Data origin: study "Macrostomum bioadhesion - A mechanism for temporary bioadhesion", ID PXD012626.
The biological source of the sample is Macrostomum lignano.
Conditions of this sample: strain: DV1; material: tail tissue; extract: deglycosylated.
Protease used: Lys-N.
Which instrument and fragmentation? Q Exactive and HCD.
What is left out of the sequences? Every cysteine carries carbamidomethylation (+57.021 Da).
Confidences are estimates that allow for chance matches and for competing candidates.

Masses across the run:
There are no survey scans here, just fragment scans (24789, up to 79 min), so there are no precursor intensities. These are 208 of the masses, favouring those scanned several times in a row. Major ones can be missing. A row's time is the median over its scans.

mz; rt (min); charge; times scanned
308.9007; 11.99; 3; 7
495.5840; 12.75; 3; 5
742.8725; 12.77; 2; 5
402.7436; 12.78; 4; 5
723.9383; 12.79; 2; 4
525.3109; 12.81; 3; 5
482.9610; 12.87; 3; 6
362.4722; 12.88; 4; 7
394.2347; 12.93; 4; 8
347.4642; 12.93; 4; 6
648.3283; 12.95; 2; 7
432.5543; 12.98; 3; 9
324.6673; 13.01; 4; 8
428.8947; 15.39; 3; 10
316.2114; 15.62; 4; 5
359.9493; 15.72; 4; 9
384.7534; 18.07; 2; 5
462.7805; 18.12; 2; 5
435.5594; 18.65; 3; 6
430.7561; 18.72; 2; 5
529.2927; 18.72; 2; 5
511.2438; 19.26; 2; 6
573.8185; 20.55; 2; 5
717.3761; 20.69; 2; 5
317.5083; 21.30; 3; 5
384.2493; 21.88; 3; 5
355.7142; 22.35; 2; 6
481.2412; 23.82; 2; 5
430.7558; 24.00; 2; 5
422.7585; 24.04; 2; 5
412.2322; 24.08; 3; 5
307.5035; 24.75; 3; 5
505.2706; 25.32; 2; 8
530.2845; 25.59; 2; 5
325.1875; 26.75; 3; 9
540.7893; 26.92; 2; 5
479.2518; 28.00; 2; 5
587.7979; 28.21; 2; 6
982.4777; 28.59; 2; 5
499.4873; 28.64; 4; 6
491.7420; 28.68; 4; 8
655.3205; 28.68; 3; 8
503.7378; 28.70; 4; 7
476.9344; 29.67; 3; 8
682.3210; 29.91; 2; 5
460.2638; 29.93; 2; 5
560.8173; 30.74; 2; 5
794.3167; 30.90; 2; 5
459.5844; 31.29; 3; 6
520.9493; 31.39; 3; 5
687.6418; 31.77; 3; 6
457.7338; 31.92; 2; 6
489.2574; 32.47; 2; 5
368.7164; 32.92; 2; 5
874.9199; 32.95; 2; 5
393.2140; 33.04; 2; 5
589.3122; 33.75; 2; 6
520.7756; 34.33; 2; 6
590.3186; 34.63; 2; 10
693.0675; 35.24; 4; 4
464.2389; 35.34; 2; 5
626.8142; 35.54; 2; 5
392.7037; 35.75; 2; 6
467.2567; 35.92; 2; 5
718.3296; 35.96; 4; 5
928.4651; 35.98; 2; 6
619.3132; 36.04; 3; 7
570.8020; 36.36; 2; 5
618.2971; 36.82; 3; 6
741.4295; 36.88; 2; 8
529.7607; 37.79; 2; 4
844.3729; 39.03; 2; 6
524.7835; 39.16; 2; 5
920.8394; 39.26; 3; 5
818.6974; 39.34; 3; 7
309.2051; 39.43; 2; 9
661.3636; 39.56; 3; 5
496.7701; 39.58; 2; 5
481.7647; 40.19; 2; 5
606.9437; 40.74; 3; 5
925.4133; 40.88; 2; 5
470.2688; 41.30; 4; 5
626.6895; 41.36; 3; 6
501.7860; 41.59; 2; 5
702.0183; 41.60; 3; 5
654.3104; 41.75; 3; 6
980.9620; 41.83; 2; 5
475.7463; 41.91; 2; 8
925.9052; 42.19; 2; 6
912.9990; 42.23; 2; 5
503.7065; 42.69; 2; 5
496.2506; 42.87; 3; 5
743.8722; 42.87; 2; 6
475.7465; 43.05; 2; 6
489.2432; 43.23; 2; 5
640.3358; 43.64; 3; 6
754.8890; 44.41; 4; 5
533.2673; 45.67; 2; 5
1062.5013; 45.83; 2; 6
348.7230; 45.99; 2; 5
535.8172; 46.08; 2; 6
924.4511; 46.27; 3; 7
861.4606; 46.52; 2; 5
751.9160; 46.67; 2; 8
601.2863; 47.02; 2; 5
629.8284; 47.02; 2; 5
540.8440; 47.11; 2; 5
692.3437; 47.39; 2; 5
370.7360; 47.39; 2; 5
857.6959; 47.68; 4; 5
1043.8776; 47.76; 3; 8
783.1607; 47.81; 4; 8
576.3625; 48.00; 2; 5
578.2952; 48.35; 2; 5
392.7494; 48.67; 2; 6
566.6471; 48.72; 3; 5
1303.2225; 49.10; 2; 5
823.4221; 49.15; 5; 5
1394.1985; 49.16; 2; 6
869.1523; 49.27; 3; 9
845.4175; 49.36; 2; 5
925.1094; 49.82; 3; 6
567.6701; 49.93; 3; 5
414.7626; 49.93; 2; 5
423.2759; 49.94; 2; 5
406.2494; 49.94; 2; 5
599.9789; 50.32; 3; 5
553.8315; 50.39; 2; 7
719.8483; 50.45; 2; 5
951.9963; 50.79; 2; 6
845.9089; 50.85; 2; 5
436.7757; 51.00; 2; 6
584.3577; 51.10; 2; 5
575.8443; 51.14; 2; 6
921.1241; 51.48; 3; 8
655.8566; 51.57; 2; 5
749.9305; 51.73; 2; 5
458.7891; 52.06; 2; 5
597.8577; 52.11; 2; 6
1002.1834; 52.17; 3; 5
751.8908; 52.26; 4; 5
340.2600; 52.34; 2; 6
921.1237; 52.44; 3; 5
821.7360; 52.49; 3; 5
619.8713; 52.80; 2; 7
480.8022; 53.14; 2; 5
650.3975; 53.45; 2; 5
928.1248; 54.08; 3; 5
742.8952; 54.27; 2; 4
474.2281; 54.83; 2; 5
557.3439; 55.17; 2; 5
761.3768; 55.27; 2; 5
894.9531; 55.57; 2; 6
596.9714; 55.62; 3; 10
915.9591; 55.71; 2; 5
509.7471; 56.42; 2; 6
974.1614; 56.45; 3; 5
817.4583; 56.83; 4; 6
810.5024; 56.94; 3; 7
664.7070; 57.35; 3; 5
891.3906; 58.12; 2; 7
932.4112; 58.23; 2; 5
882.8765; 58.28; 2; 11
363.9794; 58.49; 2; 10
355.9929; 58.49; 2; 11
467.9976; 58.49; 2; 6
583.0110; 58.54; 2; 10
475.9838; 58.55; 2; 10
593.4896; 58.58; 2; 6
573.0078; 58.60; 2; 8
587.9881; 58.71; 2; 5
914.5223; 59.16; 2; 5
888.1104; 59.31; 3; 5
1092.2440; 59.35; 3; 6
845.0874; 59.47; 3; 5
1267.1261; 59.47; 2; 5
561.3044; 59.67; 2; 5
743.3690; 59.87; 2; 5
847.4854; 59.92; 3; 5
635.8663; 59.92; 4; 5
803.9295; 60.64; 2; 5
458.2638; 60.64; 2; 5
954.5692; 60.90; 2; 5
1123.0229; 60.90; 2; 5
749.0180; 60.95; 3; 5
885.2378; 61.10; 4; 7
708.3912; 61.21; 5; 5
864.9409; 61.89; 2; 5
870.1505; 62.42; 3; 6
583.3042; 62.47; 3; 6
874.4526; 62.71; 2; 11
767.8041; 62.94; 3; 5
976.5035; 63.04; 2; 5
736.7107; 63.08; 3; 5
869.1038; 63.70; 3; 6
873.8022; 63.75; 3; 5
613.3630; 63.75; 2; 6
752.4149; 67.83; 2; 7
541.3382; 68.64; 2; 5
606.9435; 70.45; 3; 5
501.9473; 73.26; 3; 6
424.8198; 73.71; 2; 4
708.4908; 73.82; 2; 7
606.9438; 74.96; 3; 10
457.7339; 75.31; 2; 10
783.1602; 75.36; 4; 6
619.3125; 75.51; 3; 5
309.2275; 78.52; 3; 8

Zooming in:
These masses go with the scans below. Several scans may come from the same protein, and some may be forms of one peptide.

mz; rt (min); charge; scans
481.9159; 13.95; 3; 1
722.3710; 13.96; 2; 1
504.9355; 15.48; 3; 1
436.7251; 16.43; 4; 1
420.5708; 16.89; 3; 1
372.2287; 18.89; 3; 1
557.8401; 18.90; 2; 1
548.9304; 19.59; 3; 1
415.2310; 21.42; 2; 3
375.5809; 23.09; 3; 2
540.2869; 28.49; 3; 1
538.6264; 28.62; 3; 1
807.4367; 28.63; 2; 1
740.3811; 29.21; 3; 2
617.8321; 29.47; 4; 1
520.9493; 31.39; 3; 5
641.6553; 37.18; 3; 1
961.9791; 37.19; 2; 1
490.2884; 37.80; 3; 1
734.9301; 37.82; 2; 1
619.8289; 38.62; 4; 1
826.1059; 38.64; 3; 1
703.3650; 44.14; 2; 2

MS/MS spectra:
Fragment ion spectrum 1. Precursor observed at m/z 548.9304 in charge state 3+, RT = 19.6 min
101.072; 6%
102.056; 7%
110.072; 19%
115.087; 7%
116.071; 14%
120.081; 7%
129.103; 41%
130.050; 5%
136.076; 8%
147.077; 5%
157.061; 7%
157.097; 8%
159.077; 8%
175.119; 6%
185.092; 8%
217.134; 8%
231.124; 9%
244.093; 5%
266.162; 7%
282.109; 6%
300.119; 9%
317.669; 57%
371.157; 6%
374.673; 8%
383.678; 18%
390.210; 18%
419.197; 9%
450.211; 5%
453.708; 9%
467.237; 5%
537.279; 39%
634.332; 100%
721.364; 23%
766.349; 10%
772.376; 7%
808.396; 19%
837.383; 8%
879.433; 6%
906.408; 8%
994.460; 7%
Best hit: KHSNPSDASSPFARGS
Certainty: very high, 99%
Peak identities: 110.072: imm. H | 120.081: imm. F | 157.097: internal-PS-CO | 159.077: internal-AS | 185.092: internal-PS | 266.162: b2 | 282.109: internal-PSD-H2O | 300.119: internal-PSD | 317.669: y6 2+ | 371.157: internal-PSDA | 374.673: b7-H2O 2+ | 383.678: b7 2+ | 390.210: y4 | 419.197: b8 2+ | 450.211: b4-NH3 | 453.708: b9-H2O 2+ | 467.237: b4 | 537.279: y5 | 634.332: y6 | 721.364: y7 | 766.349: b7 | 808.396: y8 | 837.383: b8 | 879.433: y9 | 906.408: b9-H2O | 994.460: y10

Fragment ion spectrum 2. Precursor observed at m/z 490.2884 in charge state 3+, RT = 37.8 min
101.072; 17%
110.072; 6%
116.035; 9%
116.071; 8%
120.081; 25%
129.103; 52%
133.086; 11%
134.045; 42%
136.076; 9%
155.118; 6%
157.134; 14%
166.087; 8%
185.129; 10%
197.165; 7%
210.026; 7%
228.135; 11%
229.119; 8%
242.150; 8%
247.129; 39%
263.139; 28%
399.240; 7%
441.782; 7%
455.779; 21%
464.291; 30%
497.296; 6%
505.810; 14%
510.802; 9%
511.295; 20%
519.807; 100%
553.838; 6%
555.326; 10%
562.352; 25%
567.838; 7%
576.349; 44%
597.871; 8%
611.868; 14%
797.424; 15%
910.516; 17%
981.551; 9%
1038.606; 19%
Best hit: KLAGERAALQLALD
Certainty: high, 90%
Peak identities: 101.072: imm. Q | 116.035: y1-H2O | 134.045: y1 | 157.134: internal-LA-CO | 185.129: internal-LA | 229.119: y2-H2O | 242.150: internal-LQ | 247.129: y2 | 399.240: b8 2+ | 455.779: b9 2+ | 510.802: b10-H2O 2+ | 511.295: b10-NH3 2+ | 519.807: b10 2+ | 567.838: b11-NH3 2+ | 576.349: b11 2+ | 611.868: b12 2+ | 1038.606: b10

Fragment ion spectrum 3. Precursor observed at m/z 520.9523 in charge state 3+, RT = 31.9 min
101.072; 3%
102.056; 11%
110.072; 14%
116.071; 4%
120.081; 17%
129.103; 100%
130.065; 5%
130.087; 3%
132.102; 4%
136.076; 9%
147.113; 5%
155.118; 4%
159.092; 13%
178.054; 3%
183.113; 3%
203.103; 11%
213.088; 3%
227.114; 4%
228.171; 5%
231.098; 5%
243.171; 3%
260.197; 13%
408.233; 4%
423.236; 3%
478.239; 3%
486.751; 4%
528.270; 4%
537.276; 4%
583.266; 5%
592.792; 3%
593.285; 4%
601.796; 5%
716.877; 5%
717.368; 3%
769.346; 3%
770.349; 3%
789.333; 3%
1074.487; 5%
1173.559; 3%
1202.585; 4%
Best hit: KAMRDQLETEVKL
Certainty: very high, 99%
Peak identities: 101.072: imm. Q | 102.056: imm. E | 132.102: y1 | 183.113: b2-NH3 | 243.171: y2-NH3 | 260.197: y2 | 478.239: b8-NH3 2+ | 486.751: b8 2+ | 528.270: b9-H2O 2+ | 537.276: b9 2+ | 592.792: b10-H2O 2+ | 593.285: b10-NH3 2+ | 601.796: b10 2+ | 716.877: y12 2+ | 1202.585: b10

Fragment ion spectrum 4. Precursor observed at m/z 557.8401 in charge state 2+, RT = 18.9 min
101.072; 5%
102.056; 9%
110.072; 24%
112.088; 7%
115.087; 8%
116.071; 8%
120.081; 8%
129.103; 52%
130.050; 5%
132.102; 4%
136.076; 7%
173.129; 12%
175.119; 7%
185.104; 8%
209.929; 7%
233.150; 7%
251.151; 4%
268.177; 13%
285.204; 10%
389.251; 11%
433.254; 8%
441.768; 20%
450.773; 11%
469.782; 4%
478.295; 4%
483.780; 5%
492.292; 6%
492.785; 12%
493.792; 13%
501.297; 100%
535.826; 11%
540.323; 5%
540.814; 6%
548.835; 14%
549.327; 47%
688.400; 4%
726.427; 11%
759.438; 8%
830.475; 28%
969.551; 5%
Best hit: KRAAGLERTL
Certainty: very high, 99%
Peak identities: 102.056: imm. E | 112.088: imm. R-NH3 | 132.102: y1 | 233.150: y2 | 268.177: b2-NH3 | 285.204: b2 | 389.251: y3 | 433.254: b8-NH3 2+ | 441.768: b8 2+ | 483.780: b9-NH3 2+ | 492.292: b9 2+ | 493.792: y9 2+ | 548.835: p-H2O 2+ | 549.327: p-NH3 2+ | 688.400: y6 | 726.427: b7 | 759.438: y7 | 830.475: y8 | 969.551: y9-NH3

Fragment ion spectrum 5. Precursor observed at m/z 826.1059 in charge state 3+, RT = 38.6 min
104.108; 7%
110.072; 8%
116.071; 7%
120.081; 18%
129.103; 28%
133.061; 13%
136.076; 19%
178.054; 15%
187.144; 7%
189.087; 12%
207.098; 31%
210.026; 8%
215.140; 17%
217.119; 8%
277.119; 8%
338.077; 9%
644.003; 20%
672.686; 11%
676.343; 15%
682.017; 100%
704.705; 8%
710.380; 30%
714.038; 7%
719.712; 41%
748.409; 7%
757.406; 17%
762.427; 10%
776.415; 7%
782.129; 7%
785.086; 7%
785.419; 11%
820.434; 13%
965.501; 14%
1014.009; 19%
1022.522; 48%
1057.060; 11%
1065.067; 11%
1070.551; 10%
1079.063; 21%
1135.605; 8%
Best hit: KRNRERLAEQLEEYNNLLTS
Certainty: high, 90%
Peak identities: 136.076: imm. Y | 189.087: y2-H2O | 207.098: y2 | 762.427: b12 2+ | 820.434: p-NH3 3+ | 965.501: b15 2+ | 1014.009: b16-NH3 2+ | 1022.522: b16 2+ | 1070.551: b17-NH3 2+ | 1079.063: b17 2+ | 1135.605: b18 2+

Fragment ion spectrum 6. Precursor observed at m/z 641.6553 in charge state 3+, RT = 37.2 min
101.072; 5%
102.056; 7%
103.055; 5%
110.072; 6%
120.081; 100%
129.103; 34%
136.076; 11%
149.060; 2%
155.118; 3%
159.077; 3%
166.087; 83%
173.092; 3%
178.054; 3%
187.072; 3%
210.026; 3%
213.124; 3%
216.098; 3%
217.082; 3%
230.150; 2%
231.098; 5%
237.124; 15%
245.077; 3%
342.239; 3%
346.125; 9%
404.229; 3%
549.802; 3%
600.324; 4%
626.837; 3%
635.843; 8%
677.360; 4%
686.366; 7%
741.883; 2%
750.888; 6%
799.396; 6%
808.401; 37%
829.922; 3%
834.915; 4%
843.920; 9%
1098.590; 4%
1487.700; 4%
Best hit: KTELENRVQTATEDAAF
Certainty: very high, 99%
Peak identities: 101.072: imm. Q | 102.056: imm. E | 120.081: imm. F | 159.077: internal-DA-CO | 166.087: y1 | 173.092: internal-TA | 187.072: internal-DA | 213.124: b2-NH3 | 217.082: internal-ED-CO | 230.150: b2 | 231.098: internal-TE | 237.124: y2 | 245.077: internal-ED | 346.125: internal-TED | 549.802: b9 2+ | 600.324: b10 2+ | 626.837: b11-H2O 2+ | 635.843: b11 2+ | 677.360: b12-H2O 2+ | 686.366: b12 2+ | 741.883: b13-H2O 2+ | 750.888: b13 2+ | 799.396: b14-H2O 2+ | 808.401: b14 2+ | 834.915: b15-H2O 2+ | 843.920: b15 2+ | 1098.590: b9

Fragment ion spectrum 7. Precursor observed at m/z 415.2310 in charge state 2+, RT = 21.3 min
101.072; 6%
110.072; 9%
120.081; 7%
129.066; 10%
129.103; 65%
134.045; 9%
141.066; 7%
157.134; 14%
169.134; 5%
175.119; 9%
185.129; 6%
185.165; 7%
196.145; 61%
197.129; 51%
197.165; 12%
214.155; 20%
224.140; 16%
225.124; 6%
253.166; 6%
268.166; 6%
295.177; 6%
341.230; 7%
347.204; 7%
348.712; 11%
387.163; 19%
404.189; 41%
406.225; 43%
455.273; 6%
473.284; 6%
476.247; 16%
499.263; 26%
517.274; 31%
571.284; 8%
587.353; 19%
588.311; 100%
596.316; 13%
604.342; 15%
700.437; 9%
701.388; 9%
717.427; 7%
Best hit: QLAEAAAR
Certainty: low, 55%
Peak identities: 101.072: a1 | 175.119: y1 | 214.155: a2 | 224.140: b2-H2O | 225.124: b2-NH3 | 295.177: b3-H2O | 406.225: p-H2O 2+ | 499.263: y5-H2O | 517.274: y5 | 571.284: y6-NH3 | 588.311: y6 | 701.388: y7

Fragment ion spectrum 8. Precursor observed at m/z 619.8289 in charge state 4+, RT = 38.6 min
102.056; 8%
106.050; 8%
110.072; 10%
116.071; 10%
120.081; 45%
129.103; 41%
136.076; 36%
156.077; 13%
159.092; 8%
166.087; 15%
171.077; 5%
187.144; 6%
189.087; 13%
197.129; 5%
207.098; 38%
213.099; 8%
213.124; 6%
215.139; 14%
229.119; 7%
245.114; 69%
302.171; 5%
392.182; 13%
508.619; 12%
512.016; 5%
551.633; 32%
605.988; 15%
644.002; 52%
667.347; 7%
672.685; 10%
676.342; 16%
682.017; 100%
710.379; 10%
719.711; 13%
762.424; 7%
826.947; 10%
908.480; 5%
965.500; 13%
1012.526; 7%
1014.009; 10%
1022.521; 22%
Same neutral mass as scan 5, in a different charge state and at about the same time. The peaks in common include scan 5's b12 2+, b15 2+, b16 2+ and y2.
Best hit: KRNRERLAEQLEEYNNLLTS
Certainty: high, 90%
Peak identities: 102.056: imm. E | 106.050: y1 | 136.076: imm. Y | 187.144: internal-LT-CO | 189.087: y2-H2O | 197.129: internal-LT-H2O | 207.098: y2 | 215.139: internal-LT | 302.171: y3-H2O | 508.619: b12 3+ | 551.633: b13 3+ | 605.988: b14 3+ | 644.002: b15 3+ | 682.017: b16 3+ | 719.711: b17 3+ | 762.424: b12 2+ | 826.947: b13 2+ | 908.480: b14 2+ | 965.500: b15 2+ | 1014.009: b16-NH3 2+ | 1022.521: b16 2+

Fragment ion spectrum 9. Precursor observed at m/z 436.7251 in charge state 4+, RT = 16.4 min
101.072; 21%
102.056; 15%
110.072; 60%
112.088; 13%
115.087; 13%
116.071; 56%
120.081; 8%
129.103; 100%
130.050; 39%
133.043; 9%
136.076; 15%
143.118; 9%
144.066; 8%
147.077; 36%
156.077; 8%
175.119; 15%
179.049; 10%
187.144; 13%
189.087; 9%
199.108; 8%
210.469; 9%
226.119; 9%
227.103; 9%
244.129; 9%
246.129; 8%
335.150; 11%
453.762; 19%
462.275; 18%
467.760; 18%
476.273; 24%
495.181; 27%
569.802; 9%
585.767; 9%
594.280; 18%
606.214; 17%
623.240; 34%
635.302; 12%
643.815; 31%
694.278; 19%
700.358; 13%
Best hit: KDTIVTRHVAQCRC
Certainty: very high, 99%
Peak identities: 101.072: imm. Q | 110.072: imm. H | 112.088: imm. R-NH3 | 133.043: imm. C(cam) | 179.049: y1 | 226.119: b2-H2O | 227.103: b2-NH3 | 244.129: b2 | 335.150: y2 | 467.760: b8-NH3 2+ | 476.273: b8 2+ | 495.181: y3 | 585.767: y9-NH3 2+ | 594.280: y9 2+ | 606.214: y4-NH3 | 623.240: y4 | 635.302: y10-NH3 2+ | 643.815: y10 2+ | 694.278: y5 | 700.358: y11 2+

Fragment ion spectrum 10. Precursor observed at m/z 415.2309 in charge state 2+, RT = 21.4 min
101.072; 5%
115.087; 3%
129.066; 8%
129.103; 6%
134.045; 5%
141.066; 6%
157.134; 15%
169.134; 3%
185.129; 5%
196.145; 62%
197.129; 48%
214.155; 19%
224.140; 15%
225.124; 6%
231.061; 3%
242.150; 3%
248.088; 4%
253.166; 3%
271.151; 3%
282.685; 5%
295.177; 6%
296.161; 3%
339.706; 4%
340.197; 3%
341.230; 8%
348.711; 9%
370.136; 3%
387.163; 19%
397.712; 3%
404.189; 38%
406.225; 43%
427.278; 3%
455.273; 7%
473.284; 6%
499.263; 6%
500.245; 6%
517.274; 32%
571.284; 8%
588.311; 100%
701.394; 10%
Best hit: QLAENVR
Certainty: moderate, 80%
Peak identities: 101.072: a1 | 157.134: internal-LA-CO | 185.129: internal-LA | 214.155: a2 | 224.140: b2-H2O | 225.124: b2-NH3 | 242.150: b2 | 295.177: b3-H2O | 296.161: b3-NH3 | 406.225: p-H2O 2+ | 499.263: y4-H2O | 500.245: y4-NH3 | 517.274: y4 | 571.284: y5-NH3 | 588.311: y5 | 701.394: y6

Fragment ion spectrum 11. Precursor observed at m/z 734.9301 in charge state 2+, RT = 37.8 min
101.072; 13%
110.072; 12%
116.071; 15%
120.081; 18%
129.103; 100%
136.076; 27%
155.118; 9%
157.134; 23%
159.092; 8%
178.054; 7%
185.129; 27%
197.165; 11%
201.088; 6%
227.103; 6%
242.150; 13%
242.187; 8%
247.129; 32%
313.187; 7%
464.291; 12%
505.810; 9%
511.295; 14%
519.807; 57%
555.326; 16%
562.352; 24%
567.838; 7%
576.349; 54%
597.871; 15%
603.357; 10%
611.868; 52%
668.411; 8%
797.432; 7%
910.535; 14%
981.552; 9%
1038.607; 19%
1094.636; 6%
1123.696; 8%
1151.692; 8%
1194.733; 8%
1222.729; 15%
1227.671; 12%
The same neutral mass as scan 2, in a different charge state and at about the same time. Recurring here: that scan's b10, b10 2+, b11 2+, b12 2+ and y2.
Best hit: KLAGERAALQLALD
Certainty: high, 90%
Peak identities: 101.072: imm. Q | 157.134: internal-LA-CO | 185.129: internal-LA | 242.150: internal-LQ | 242.187: b2 | 247.129: y2 | 313.187: internal-ALQ | 511.295: b10-NH3 2+ | 519.807: b10 2+ | 567.838: b11-NH3 2+ | 576.349: b11 2+ | 603.357: b12-NH3 2+ | 611.868: b12 2+ | 668.411: b13 2+ | 1038.607: b10 | 1123.696: a11 | 1151.692: b11 | 1194.733: a12 | 1222.729: b12 | 1227.671: y12

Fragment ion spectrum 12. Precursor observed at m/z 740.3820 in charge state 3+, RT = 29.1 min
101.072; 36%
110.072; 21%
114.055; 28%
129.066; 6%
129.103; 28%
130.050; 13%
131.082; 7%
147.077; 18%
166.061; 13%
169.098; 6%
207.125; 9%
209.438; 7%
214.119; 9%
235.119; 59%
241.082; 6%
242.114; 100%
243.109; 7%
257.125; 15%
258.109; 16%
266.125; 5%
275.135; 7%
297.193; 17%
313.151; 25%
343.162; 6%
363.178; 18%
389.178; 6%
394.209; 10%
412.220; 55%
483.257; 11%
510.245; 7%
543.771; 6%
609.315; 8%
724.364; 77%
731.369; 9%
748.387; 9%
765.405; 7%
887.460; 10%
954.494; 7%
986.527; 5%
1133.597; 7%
Best hit: [Acetyl]-AQAPAKDPHQFVGVKDVNQQ
Certainty: very high, 99%
Peak identities: 101.072: imm. Q | 110.072: imm. H | 114.055: b1 | 129.066: y1-H2O | 130.050: y1-NH3 | 147.077: y1 | 169.098: internal-AP | 207.125: internal-PH-CO | 214.119: a2 | 235.119: internal-PH | 242.114: b2 | 243.109: internal-NQ | 257.125: y2-H2O | 258.109: y2-NH3 | 266.125: internal-HQ | 275.135: y2 | 297.193: internal-PAK | 313.151: b3 | 363.178: internal-PHQ | 389.178: y3 | 412.220: internal-PAKD | 510.245: internal-PHQF | 543.771: b10 2+ | 609.315: internal-PHQFV | 724.364: b7 | 731.369: y6 | 748.387: y13 2+ | 887.460: y8 | 986.527: y9 | 1133.597: y10

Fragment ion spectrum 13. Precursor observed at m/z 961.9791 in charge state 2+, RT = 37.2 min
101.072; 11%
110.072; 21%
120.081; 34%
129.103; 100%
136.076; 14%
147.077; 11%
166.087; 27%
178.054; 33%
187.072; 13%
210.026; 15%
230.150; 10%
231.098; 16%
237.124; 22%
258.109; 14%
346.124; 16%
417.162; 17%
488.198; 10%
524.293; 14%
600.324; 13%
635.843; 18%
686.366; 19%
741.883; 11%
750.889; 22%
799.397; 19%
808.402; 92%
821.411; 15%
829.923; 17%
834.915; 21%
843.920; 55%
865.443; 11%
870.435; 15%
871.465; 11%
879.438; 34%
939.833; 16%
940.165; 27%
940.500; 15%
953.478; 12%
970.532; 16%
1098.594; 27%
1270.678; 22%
Same neutral mass as scan 6, at another charge and at about the same time. Shared peaks include that scan's b10 2+, b11 2+, b12 2+, b13 2+, b14 2+, b15 2+, y1 and y2.
Best hit: KTELENRVQTATEDAAF
Certainty: very high, 99%
Peak identities: 101.072: imm. Q | 120.081: imm. F | 166.087: y1 | 187.072: internal-DA | 230.150: b2 | 231.098: internal-TE | 237.124: y2 | 258.109: internal-DAA | 346.124: internal-TED | 417.162: internal-ATED | 600.324: b10 2+ | 635.843: b11 2+ | 686.366: b12 2+ | 741.883: b13-H2O 2+ | 750.889: b13 2+ | 799.397: b14-H2O 2+ | 808.402: b14 2+ | 834.915: b15-H2O 2+ | 843.920: b15 2+ | 870.435: b16-H2O 2+ | 871.465: b7 | 879.438: b16 2+ | 970.532: b8 | 1098.594: b9 | 1270.678: b11

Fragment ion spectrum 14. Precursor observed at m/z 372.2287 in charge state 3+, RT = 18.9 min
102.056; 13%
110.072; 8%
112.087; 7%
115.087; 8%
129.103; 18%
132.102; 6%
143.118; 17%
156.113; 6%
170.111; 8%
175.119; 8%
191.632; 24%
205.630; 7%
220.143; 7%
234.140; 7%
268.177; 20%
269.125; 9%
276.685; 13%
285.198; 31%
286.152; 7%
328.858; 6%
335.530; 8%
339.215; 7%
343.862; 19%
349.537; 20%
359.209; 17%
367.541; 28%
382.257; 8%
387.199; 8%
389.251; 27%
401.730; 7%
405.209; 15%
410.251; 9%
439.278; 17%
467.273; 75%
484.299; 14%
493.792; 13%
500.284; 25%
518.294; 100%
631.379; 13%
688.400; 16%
Same neutral mass as scan 4, in a different charge state and at about the same time. Shared peaks include that scan's y1, y3, y6 and y9 2+.
Best hit: KRAAGLERTL
Certainty: very high, 99%
Peak identities: 102.056: imm. E | 112.087: imm. R-NH3 | 132.102: y1 | 170.111: b3-NH3 2+ | 205.630: b4-NH3 2+ | 234.140: b5-NH3 2+ | 268.177: b2-NH3 | 286.152: internal-ER | 339.215: b3-NH3 | 387.199: internal-ERT | 389.251: y3 | 410.251: b4-NH3 | 467.273: b5-NH3 | 484.299: b5 | 493.792: y9 2+ | 500.284: y4-H2O | 518.294: y4 | 631.379: y5 | 688.400: y6

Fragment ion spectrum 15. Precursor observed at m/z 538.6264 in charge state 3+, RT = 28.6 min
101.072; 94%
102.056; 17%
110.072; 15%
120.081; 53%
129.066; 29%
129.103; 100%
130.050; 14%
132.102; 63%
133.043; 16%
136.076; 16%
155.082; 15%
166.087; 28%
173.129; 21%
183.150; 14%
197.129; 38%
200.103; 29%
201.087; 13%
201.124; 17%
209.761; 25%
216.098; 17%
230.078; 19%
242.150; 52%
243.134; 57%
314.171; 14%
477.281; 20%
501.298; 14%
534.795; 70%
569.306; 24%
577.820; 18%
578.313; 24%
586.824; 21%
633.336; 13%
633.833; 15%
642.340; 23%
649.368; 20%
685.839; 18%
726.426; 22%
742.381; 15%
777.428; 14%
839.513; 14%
Best hit: KRLQAELNDSQAQL
Certainty: very high, 99%
Peak identities: 101.072: imm. Q | 102.056: imm. E | 132.102: y1 | 242.150: y2-H2O | 243.134: y2-NH3 | 314.171: y3-NH3 | 477.281: b8 2+ | 534.795: b9 2+ | 569.306: b10-H2O 2+ | 578.313: b10 2+ | 633.336: b11-H2O 2+ | 633.833: b11-NH3 2+ | 642.340: b11 2+ | 726.426: b6 | 839.513: b7

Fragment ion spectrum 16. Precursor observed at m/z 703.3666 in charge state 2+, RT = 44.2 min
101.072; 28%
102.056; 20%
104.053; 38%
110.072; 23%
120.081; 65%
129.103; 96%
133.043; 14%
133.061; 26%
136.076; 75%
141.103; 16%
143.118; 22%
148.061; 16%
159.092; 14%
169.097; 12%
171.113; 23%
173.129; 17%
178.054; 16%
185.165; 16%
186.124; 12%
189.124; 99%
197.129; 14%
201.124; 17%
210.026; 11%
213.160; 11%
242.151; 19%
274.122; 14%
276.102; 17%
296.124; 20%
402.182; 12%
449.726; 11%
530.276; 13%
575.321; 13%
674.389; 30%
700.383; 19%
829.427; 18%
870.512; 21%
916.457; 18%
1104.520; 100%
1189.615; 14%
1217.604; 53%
Best hit: KCLQGLESMGLVA
Certainty: very high, 99%
Peak identities: 101.072: imm. Q | 102.056: imm. E | 104.053: imm. M | 133.043: imm. C(cam) | 171.113: y2-H2O | 189.124: y2 | 276.102: internal-SMG | 402.182: internal-CLQ | 449.726: b8-H2O 2+ | 530.276: b4 | 700.383: b6 | 829.427: b7 | 916.457: b8 | 1104.520: b10 | 1189.615: a11 | 1217.604: b11

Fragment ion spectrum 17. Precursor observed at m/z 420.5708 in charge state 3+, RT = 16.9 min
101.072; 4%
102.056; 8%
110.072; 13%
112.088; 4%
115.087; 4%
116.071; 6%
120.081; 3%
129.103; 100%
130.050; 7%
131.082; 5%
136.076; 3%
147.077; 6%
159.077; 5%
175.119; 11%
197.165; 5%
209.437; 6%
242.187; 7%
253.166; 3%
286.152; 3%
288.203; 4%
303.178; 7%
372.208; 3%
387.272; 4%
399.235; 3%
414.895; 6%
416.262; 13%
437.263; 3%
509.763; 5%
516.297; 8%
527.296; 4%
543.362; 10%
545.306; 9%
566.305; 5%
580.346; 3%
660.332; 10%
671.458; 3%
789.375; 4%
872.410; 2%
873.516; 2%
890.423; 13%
Best hit: KLKTEDELRQ
Certainty: very high, 99%
Peak identities: 101.072: imm. Q | 102.056: imm. E | 112.088: imm. R-NH3 | 130.050: y1-NH3 | 147.077: y1 | 242.187: b2 | 286.152: y2-NH3 | 303.178: y2 | 399.235: y3-NH3 | 414.895: p-NH3 3+ | 416.262: y3 | 509.763: y8 2+ | 527.296: y4-H2O | 545.306: y4 | 566.305: y9 2+ | 660.332: y5 | 789.375: y6 | 872.410: y7-H2O | 890.423: y7

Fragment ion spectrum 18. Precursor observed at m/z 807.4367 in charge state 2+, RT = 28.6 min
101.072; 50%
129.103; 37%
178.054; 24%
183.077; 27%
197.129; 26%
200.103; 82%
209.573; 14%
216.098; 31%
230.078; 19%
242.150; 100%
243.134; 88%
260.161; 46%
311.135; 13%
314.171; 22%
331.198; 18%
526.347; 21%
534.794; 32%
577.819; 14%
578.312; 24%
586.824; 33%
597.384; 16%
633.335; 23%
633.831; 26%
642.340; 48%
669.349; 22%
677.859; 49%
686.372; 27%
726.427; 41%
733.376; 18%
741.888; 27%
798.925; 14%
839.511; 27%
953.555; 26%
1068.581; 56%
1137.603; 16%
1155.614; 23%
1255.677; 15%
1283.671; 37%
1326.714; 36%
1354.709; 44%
The same neutral mass as scan 15, in a different charge state and at about the same time. The peaks in common include scan 15's b6, b7, b9 2+, b10 2+ and b11 2+.
Best hit: KRLQAELNDSQAQL
Certainty: very high, 99%
Peak identities: 101.072: imm. Q | 200.103: internal-QA | 216.098: internal-SQ | 230.078: internal-ND | 242.150: y2-H2O | 243.134: y2-NH3 | 260.161: y2 | 314.171: y3-NH3 | 331.198: y3 | 526.347: b4 | 534.794: b9 2+ | 578.312: b10 2+ | 597.384: b5 | 633.335: b11-H2O 2+ | 633.831: b11-NH3 2+ | 642.340: b11 2+ | 669.349: b12-NH3 2+ | 677.859: b12 2+ | 726.427: b6 | 733.376: b13-NH3 2+ | 741.888: b13 2+ | 798.925: p-NH3 2+ | 839.511: b7 | 953.555: b8 | 1068.581: b9 | 1137.603: b10-H2O | 1155.614: b10 | 1255.677: a11 | 1283.671: b11 | 1326.714: a12 | 1354.709: b12

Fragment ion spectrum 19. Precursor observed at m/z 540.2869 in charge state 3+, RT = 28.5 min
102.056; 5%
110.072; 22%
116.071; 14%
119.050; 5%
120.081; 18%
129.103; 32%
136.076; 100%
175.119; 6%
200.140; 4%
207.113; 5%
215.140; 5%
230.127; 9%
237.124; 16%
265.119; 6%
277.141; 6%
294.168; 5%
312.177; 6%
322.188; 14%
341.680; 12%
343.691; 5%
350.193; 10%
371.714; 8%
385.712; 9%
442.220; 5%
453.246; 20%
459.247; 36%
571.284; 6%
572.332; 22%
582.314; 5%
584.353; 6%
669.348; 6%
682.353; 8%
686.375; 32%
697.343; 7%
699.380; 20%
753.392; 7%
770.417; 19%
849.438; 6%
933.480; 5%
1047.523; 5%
Best hit: no peptide assigned

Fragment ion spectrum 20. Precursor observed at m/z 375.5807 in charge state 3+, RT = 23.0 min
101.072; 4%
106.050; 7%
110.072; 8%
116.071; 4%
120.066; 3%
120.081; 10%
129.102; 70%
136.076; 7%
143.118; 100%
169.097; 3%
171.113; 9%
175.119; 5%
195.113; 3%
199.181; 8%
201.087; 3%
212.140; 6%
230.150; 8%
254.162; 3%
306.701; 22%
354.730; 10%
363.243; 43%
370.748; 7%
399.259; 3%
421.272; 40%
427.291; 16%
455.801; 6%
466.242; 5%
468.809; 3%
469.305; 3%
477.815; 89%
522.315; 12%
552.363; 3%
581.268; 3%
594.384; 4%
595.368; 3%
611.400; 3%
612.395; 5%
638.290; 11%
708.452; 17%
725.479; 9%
Best hit: no confident match

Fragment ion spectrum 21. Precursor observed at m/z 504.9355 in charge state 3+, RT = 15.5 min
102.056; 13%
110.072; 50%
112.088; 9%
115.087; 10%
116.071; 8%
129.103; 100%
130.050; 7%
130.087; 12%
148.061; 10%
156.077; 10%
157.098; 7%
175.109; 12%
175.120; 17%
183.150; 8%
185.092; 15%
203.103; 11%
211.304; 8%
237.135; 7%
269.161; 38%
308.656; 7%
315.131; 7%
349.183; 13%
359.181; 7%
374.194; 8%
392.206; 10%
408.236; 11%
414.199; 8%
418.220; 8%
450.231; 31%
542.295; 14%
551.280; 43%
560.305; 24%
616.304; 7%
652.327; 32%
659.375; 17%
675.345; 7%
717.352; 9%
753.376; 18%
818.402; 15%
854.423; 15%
Best hit: KVSGSTVTTTTTSSR
Certainty: very high, 99%
Peak identities: 112.088: imm. R-NH3 | 175.120: y1 | 349.183: y3 | 450.231: y4 | 542.295: b6-H2O | 551.280: y5 | 560.305: b6 | 652.327: y6 | 659.375: b7 | 753.376: y7 | 854.423: y8

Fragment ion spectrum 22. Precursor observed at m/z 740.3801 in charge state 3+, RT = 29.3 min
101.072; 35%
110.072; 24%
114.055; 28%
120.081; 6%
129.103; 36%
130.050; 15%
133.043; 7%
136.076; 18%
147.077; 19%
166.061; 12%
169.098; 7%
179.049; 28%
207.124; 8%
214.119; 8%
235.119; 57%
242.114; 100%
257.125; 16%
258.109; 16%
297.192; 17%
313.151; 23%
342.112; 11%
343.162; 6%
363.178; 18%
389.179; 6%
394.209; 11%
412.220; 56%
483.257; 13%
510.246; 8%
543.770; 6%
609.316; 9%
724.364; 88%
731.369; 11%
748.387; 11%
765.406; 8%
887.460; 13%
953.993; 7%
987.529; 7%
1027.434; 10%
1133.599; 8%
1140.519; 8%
The same precursor as scan 12 and at about the same time. Recurring here: that scan's b7, b10 2+, y1, y3, y6, y8, y10 and y13 2+.
Best hit: [Acetyl]-AQAPAKDPHQFVGVKDVNQQ
Certainty: high, 90%
Peak identities: 101.072: imm. Q | 110.072: imm. H | 114.055: b1 | 120.081: imm. F | 130.050: y1-NH3 | 147.077: y1 | 169.098: internal-AP | 207.124: internal-PH-CO | 214.119: a2 | 235.119: internal-PH | 242.114: b2 | 257.125: y2-H2O | 258.109: y2-NH3 | 297.192: internal-PAK | 313.151: b3 | 363.178: internal-PHQ | 389.179: y3 | 412.220: internal-PAKD | 510.246: internal-PHQF | 543.770: b10 2+ | 609.316: internal-PHQFV | 724.364: b7 | 731.369: y6 | 748.387: y13 2+ | 887.460: y8 | 953.993: y17 2+ | 1133.599: y10

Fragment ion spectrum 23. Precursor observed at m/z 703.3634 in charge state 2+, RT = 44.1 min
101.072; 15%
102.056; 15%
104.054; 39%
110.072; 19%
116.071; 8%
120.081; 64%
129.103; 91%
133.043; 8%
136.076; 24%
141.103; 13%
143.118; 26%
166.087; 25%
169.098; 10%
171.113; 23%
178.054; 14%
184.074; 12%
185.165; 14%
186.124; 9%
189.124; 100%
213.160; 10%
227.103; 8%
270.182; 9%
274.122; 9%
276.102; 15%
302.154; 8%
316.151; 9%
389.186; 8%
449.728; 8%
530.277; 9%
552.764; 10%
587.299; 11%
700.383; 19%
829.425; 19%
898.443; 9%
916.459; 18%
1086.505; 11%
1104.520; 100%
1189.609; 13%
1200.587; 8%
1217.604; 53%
The same precursor as scan 16 and at about the same time. The peaks in common include scan 16's b4, b6, b7, b8, b10, b11 and y2.
Best hit: KCLQGLESMGLVA
Certainty: very high, 99%
Peak identities: 101.072: imm. Q | 102.056: imm. E | 104.054: imm. M | 133.043: imm. C(cam) | 171.113: y2-H2O | 185.165: internal-LV-CO | 189.124: y2 | 213.160: internal-LV | 270.182: internal-GLV | 274.122: internal-CL | 276.102: internal-SMG | 302.154: internal-MGL | 389.186: internal-SMGL | 449.728: b8-H2O 2+ | 530.277: b4 | 552.764: b10 2+ | 587.299: b5 | 700.383: b6 | 829.425: b7 | 898.443: b8-H2O | 916.459: b8 | 1086.505: b10-H2O | 1104.520: b10 | 1189.609: a11 | 1200.587: b11-NH3 | 1217.604: b11

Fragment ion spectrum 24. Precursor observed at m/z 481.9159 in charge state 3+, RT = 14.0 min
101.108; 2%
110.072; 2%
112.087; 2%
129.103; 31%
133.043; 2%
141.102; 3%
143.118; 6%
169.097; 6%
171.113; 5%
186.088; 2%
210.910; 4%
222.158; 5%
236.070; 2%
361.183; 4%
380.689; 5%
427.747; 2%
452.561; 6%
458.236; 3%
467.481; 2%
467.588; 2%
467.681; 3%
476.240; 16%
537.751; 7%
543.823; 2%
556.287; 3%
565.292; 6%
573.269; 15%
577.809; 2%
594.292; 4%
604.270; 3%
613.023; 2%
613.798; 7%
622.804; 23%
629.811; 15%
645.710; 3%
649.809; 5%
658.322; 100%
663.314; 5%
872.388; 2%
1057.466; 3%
Best hit: KGLANAERNERDA
Certainty: very high, 99%
Peak identities: 101.108: a1 | 112.087: imm. R-NH3 | 141.102: b3-H2O 2+ | 143.118: internal-GL-CO | 169.097: b2-NH3 | 171.113: internal-GL | 186.088: internal-AN | 361.183: y3 | 380.689: y6 2+ | 476.240: p-NH3 3+ | 537.751: y9 2+ | 573.269: y10 2+ | 604.270: y5 | 629.811: y11 2+ | 649.809: y12-NH3 2+ | 658.322: y12 2+ | 872.388: y7-NH3 | 1057.466: y9-NH3

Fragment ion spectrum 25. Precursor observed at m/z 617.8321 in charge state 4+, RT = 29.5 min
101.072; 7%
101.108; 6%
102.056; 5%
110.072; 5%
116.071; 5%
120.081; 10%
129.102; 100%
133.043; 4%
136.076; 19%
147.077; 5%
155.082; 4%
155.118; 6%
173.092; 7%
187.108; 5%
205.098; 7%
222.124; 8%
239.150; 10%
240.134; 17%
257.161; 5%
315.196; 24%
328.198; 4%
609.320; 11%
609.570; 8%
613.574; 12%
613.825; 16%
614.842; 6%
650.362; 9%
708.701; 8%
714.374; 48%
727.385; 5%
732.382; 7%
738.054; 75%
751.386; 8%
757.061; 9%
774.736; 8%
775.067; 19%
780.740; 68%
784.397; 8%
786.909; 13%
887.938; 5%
Best hit: KQAPLRSDSGEASVANIDRLRNA
Certainty: high, 90%
Peak identities: 101.072: imm. Q | 101.108: a1 | 102.056: imm. E | 187.108: internal-SV | 239.150: b2-H2O | 240.134: b2-NH3 | 257.161: b2 | 315.196: y5 2+ | 328.198: b3 | 613.574: p-NH3 4+ | 613.825: p-NH3 4+ M+1 | 614.842: y11 2+ | 650.362: y12 2+ | 714.374: y20 3+ | 727.385: y6-NH3 | 738.054: y21 3+ | 780.740: y22 3+ | 786.909: y15 2+ | 887.938: y17 2+

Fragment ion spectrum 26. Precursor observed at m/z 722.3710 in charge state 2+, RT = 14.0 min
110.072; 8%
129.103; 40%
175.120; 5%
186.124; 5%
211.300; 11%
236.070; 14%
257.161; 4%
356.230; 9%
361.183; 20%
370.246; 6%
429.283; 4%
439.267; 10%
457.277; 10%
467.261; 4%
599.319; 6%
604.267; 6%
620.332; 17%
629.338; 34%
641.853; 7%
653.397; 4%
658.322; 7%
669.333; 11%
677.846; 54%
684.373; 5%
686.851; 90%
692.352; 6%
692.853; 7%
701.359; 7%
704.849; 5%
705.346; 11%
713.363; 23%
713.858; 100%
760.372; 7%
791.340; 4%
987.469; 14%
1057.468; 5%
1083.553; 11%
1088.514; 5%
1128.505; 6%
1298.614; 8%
Same neutral mass as scan 24, in a different charge state and at about the same time. The peaks in common include scan 24's y3, y5 and y12 2+.
Best hit: KGLANAERNERDA
Certainty: very high, 99%
Peak identities: 186.124: b2 | 361.183: y3 | 370.246: b4 | 467.261: b5-NH3 | 604.267: y5 | 620.332: b11 2+ | 658.322: y12 2+ | 669.333: b12-NH3 2+ | 677.846: b12 2+ | 684.373: b7 | 713.363: p-H2O 2+ | 713.858: p-NH3 2+ | 760.372: y6 | 1057.468: y9-NH3 | 1083.553: b10 | 1128.505: y10-NH3 | 1298.614: y12-NH3

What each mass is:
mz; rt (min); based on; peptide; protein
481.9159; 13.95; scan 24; KGLANAERNERDA; LTD domain-containing protein (A0A267GXJ7)
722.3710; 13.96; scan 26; KGLANAERNERDA; LTD domain-containing protein (A0A267GXJ7)
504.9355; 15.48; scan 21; KVSGSTVTTTTTSSR; LTD domain-containing protein (A0A267GXJ7)
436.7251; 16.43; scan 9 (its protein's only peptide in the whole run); KDTIVTRHVAQCRC; VWFA domain-containing protein (A0A267EFJ6) (rests on one peptide)
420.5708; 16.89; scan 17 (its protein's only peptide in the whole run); KLKTEDELRQ; Eukaryotic translation initiation factor 2A (A0A1I8J308) (rests on one peptide)
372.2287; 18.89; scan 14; KRAAGLERTL; LTD domain-containing protein (A0A267GXJ7)
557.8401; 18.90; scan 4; KRAAGLERTL; LTD domain-containing protein (A0A267GXJ7)
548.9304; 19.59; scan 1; KHSNPSDASSPFARGS; LTD domain-containing protein (A0A267GXJ7)
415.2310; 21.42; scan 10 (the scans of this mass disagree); QLAENVR (uncertain); -
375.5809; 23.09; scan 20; unknown; -
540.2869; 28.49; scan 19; unknown; -
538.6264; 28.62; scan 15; KRLQAELNDSQAQL; LTD domain-containing protein (A0A267GXJ7)
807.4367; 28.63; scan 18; KRLQAELNDSQAQL; LTD domain-containing protein (A0A267GXJ7)
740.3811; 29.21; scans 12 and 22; [Acetyl]-AQAPAKDPHQFVGVKDVNQQ; Small ribosomal subunit protein eS19 (A0A1I8H6S6)
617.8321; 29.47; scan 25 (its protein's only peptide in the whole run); KQAPLRSDSGEASVANIDRLRNA; Succinate dehydrogenase [ubiquinone] flavoprotein subunit, mitochondrial (A0A1I8I2N2) (rests on one peptide)
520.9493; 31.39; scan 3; KAMRDQLETEVKL; LTD domain-containing protein (A0A267GXJ7)
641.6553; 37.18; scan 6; KTELENRVQTATEDAAF; LTD domain-containing protein (A0A267GXJ7)
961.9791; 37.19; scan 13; KTELENRVQTATEDAAF; LTD domain-containing protein (A0A267GXJ7)
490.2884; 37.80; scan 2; KLAGERAALQLALD; LTD domain-containing protein (A0A267GXJ7)
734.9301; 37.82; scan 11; KLAGERAALQLALD; LTD domain-containing protein (A0A267GXJ7)
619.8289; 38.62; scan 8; KRNRERLAEQLEEYNNLLTS; LTD domain-containing protein (A0A267GXJ7)
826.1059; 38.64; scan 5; KRNRERLAEQLEEYNNLLTS; LTD domain-containing protein (A0A267GXJ7)
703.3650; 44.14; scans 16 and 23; KCLQGLESMGLVA; Small ribosomal subunit protein eS19 (A0A1I8H6S6)

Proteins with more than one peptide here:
- Scans 1, 2, 3, 4, 5, 6, 8, 11, 13, 14, 15, 18, 21, 24 and 26: 9 peptides of LTD domain-containing protein (BOX15_Mlig006039g1, A0A267GXJ7). These scans cover residues 45-59, 166-179, 190-199, 249-305, 444-463 and 491-506 of its 667 residues.
- Scans 12, 16, 22 and 23: 2 peptides of Small ribosomal subunit protein eS19 (A0A1I8H6S6). These scans cover residues 705-724 and 814-826 of its 857 residues.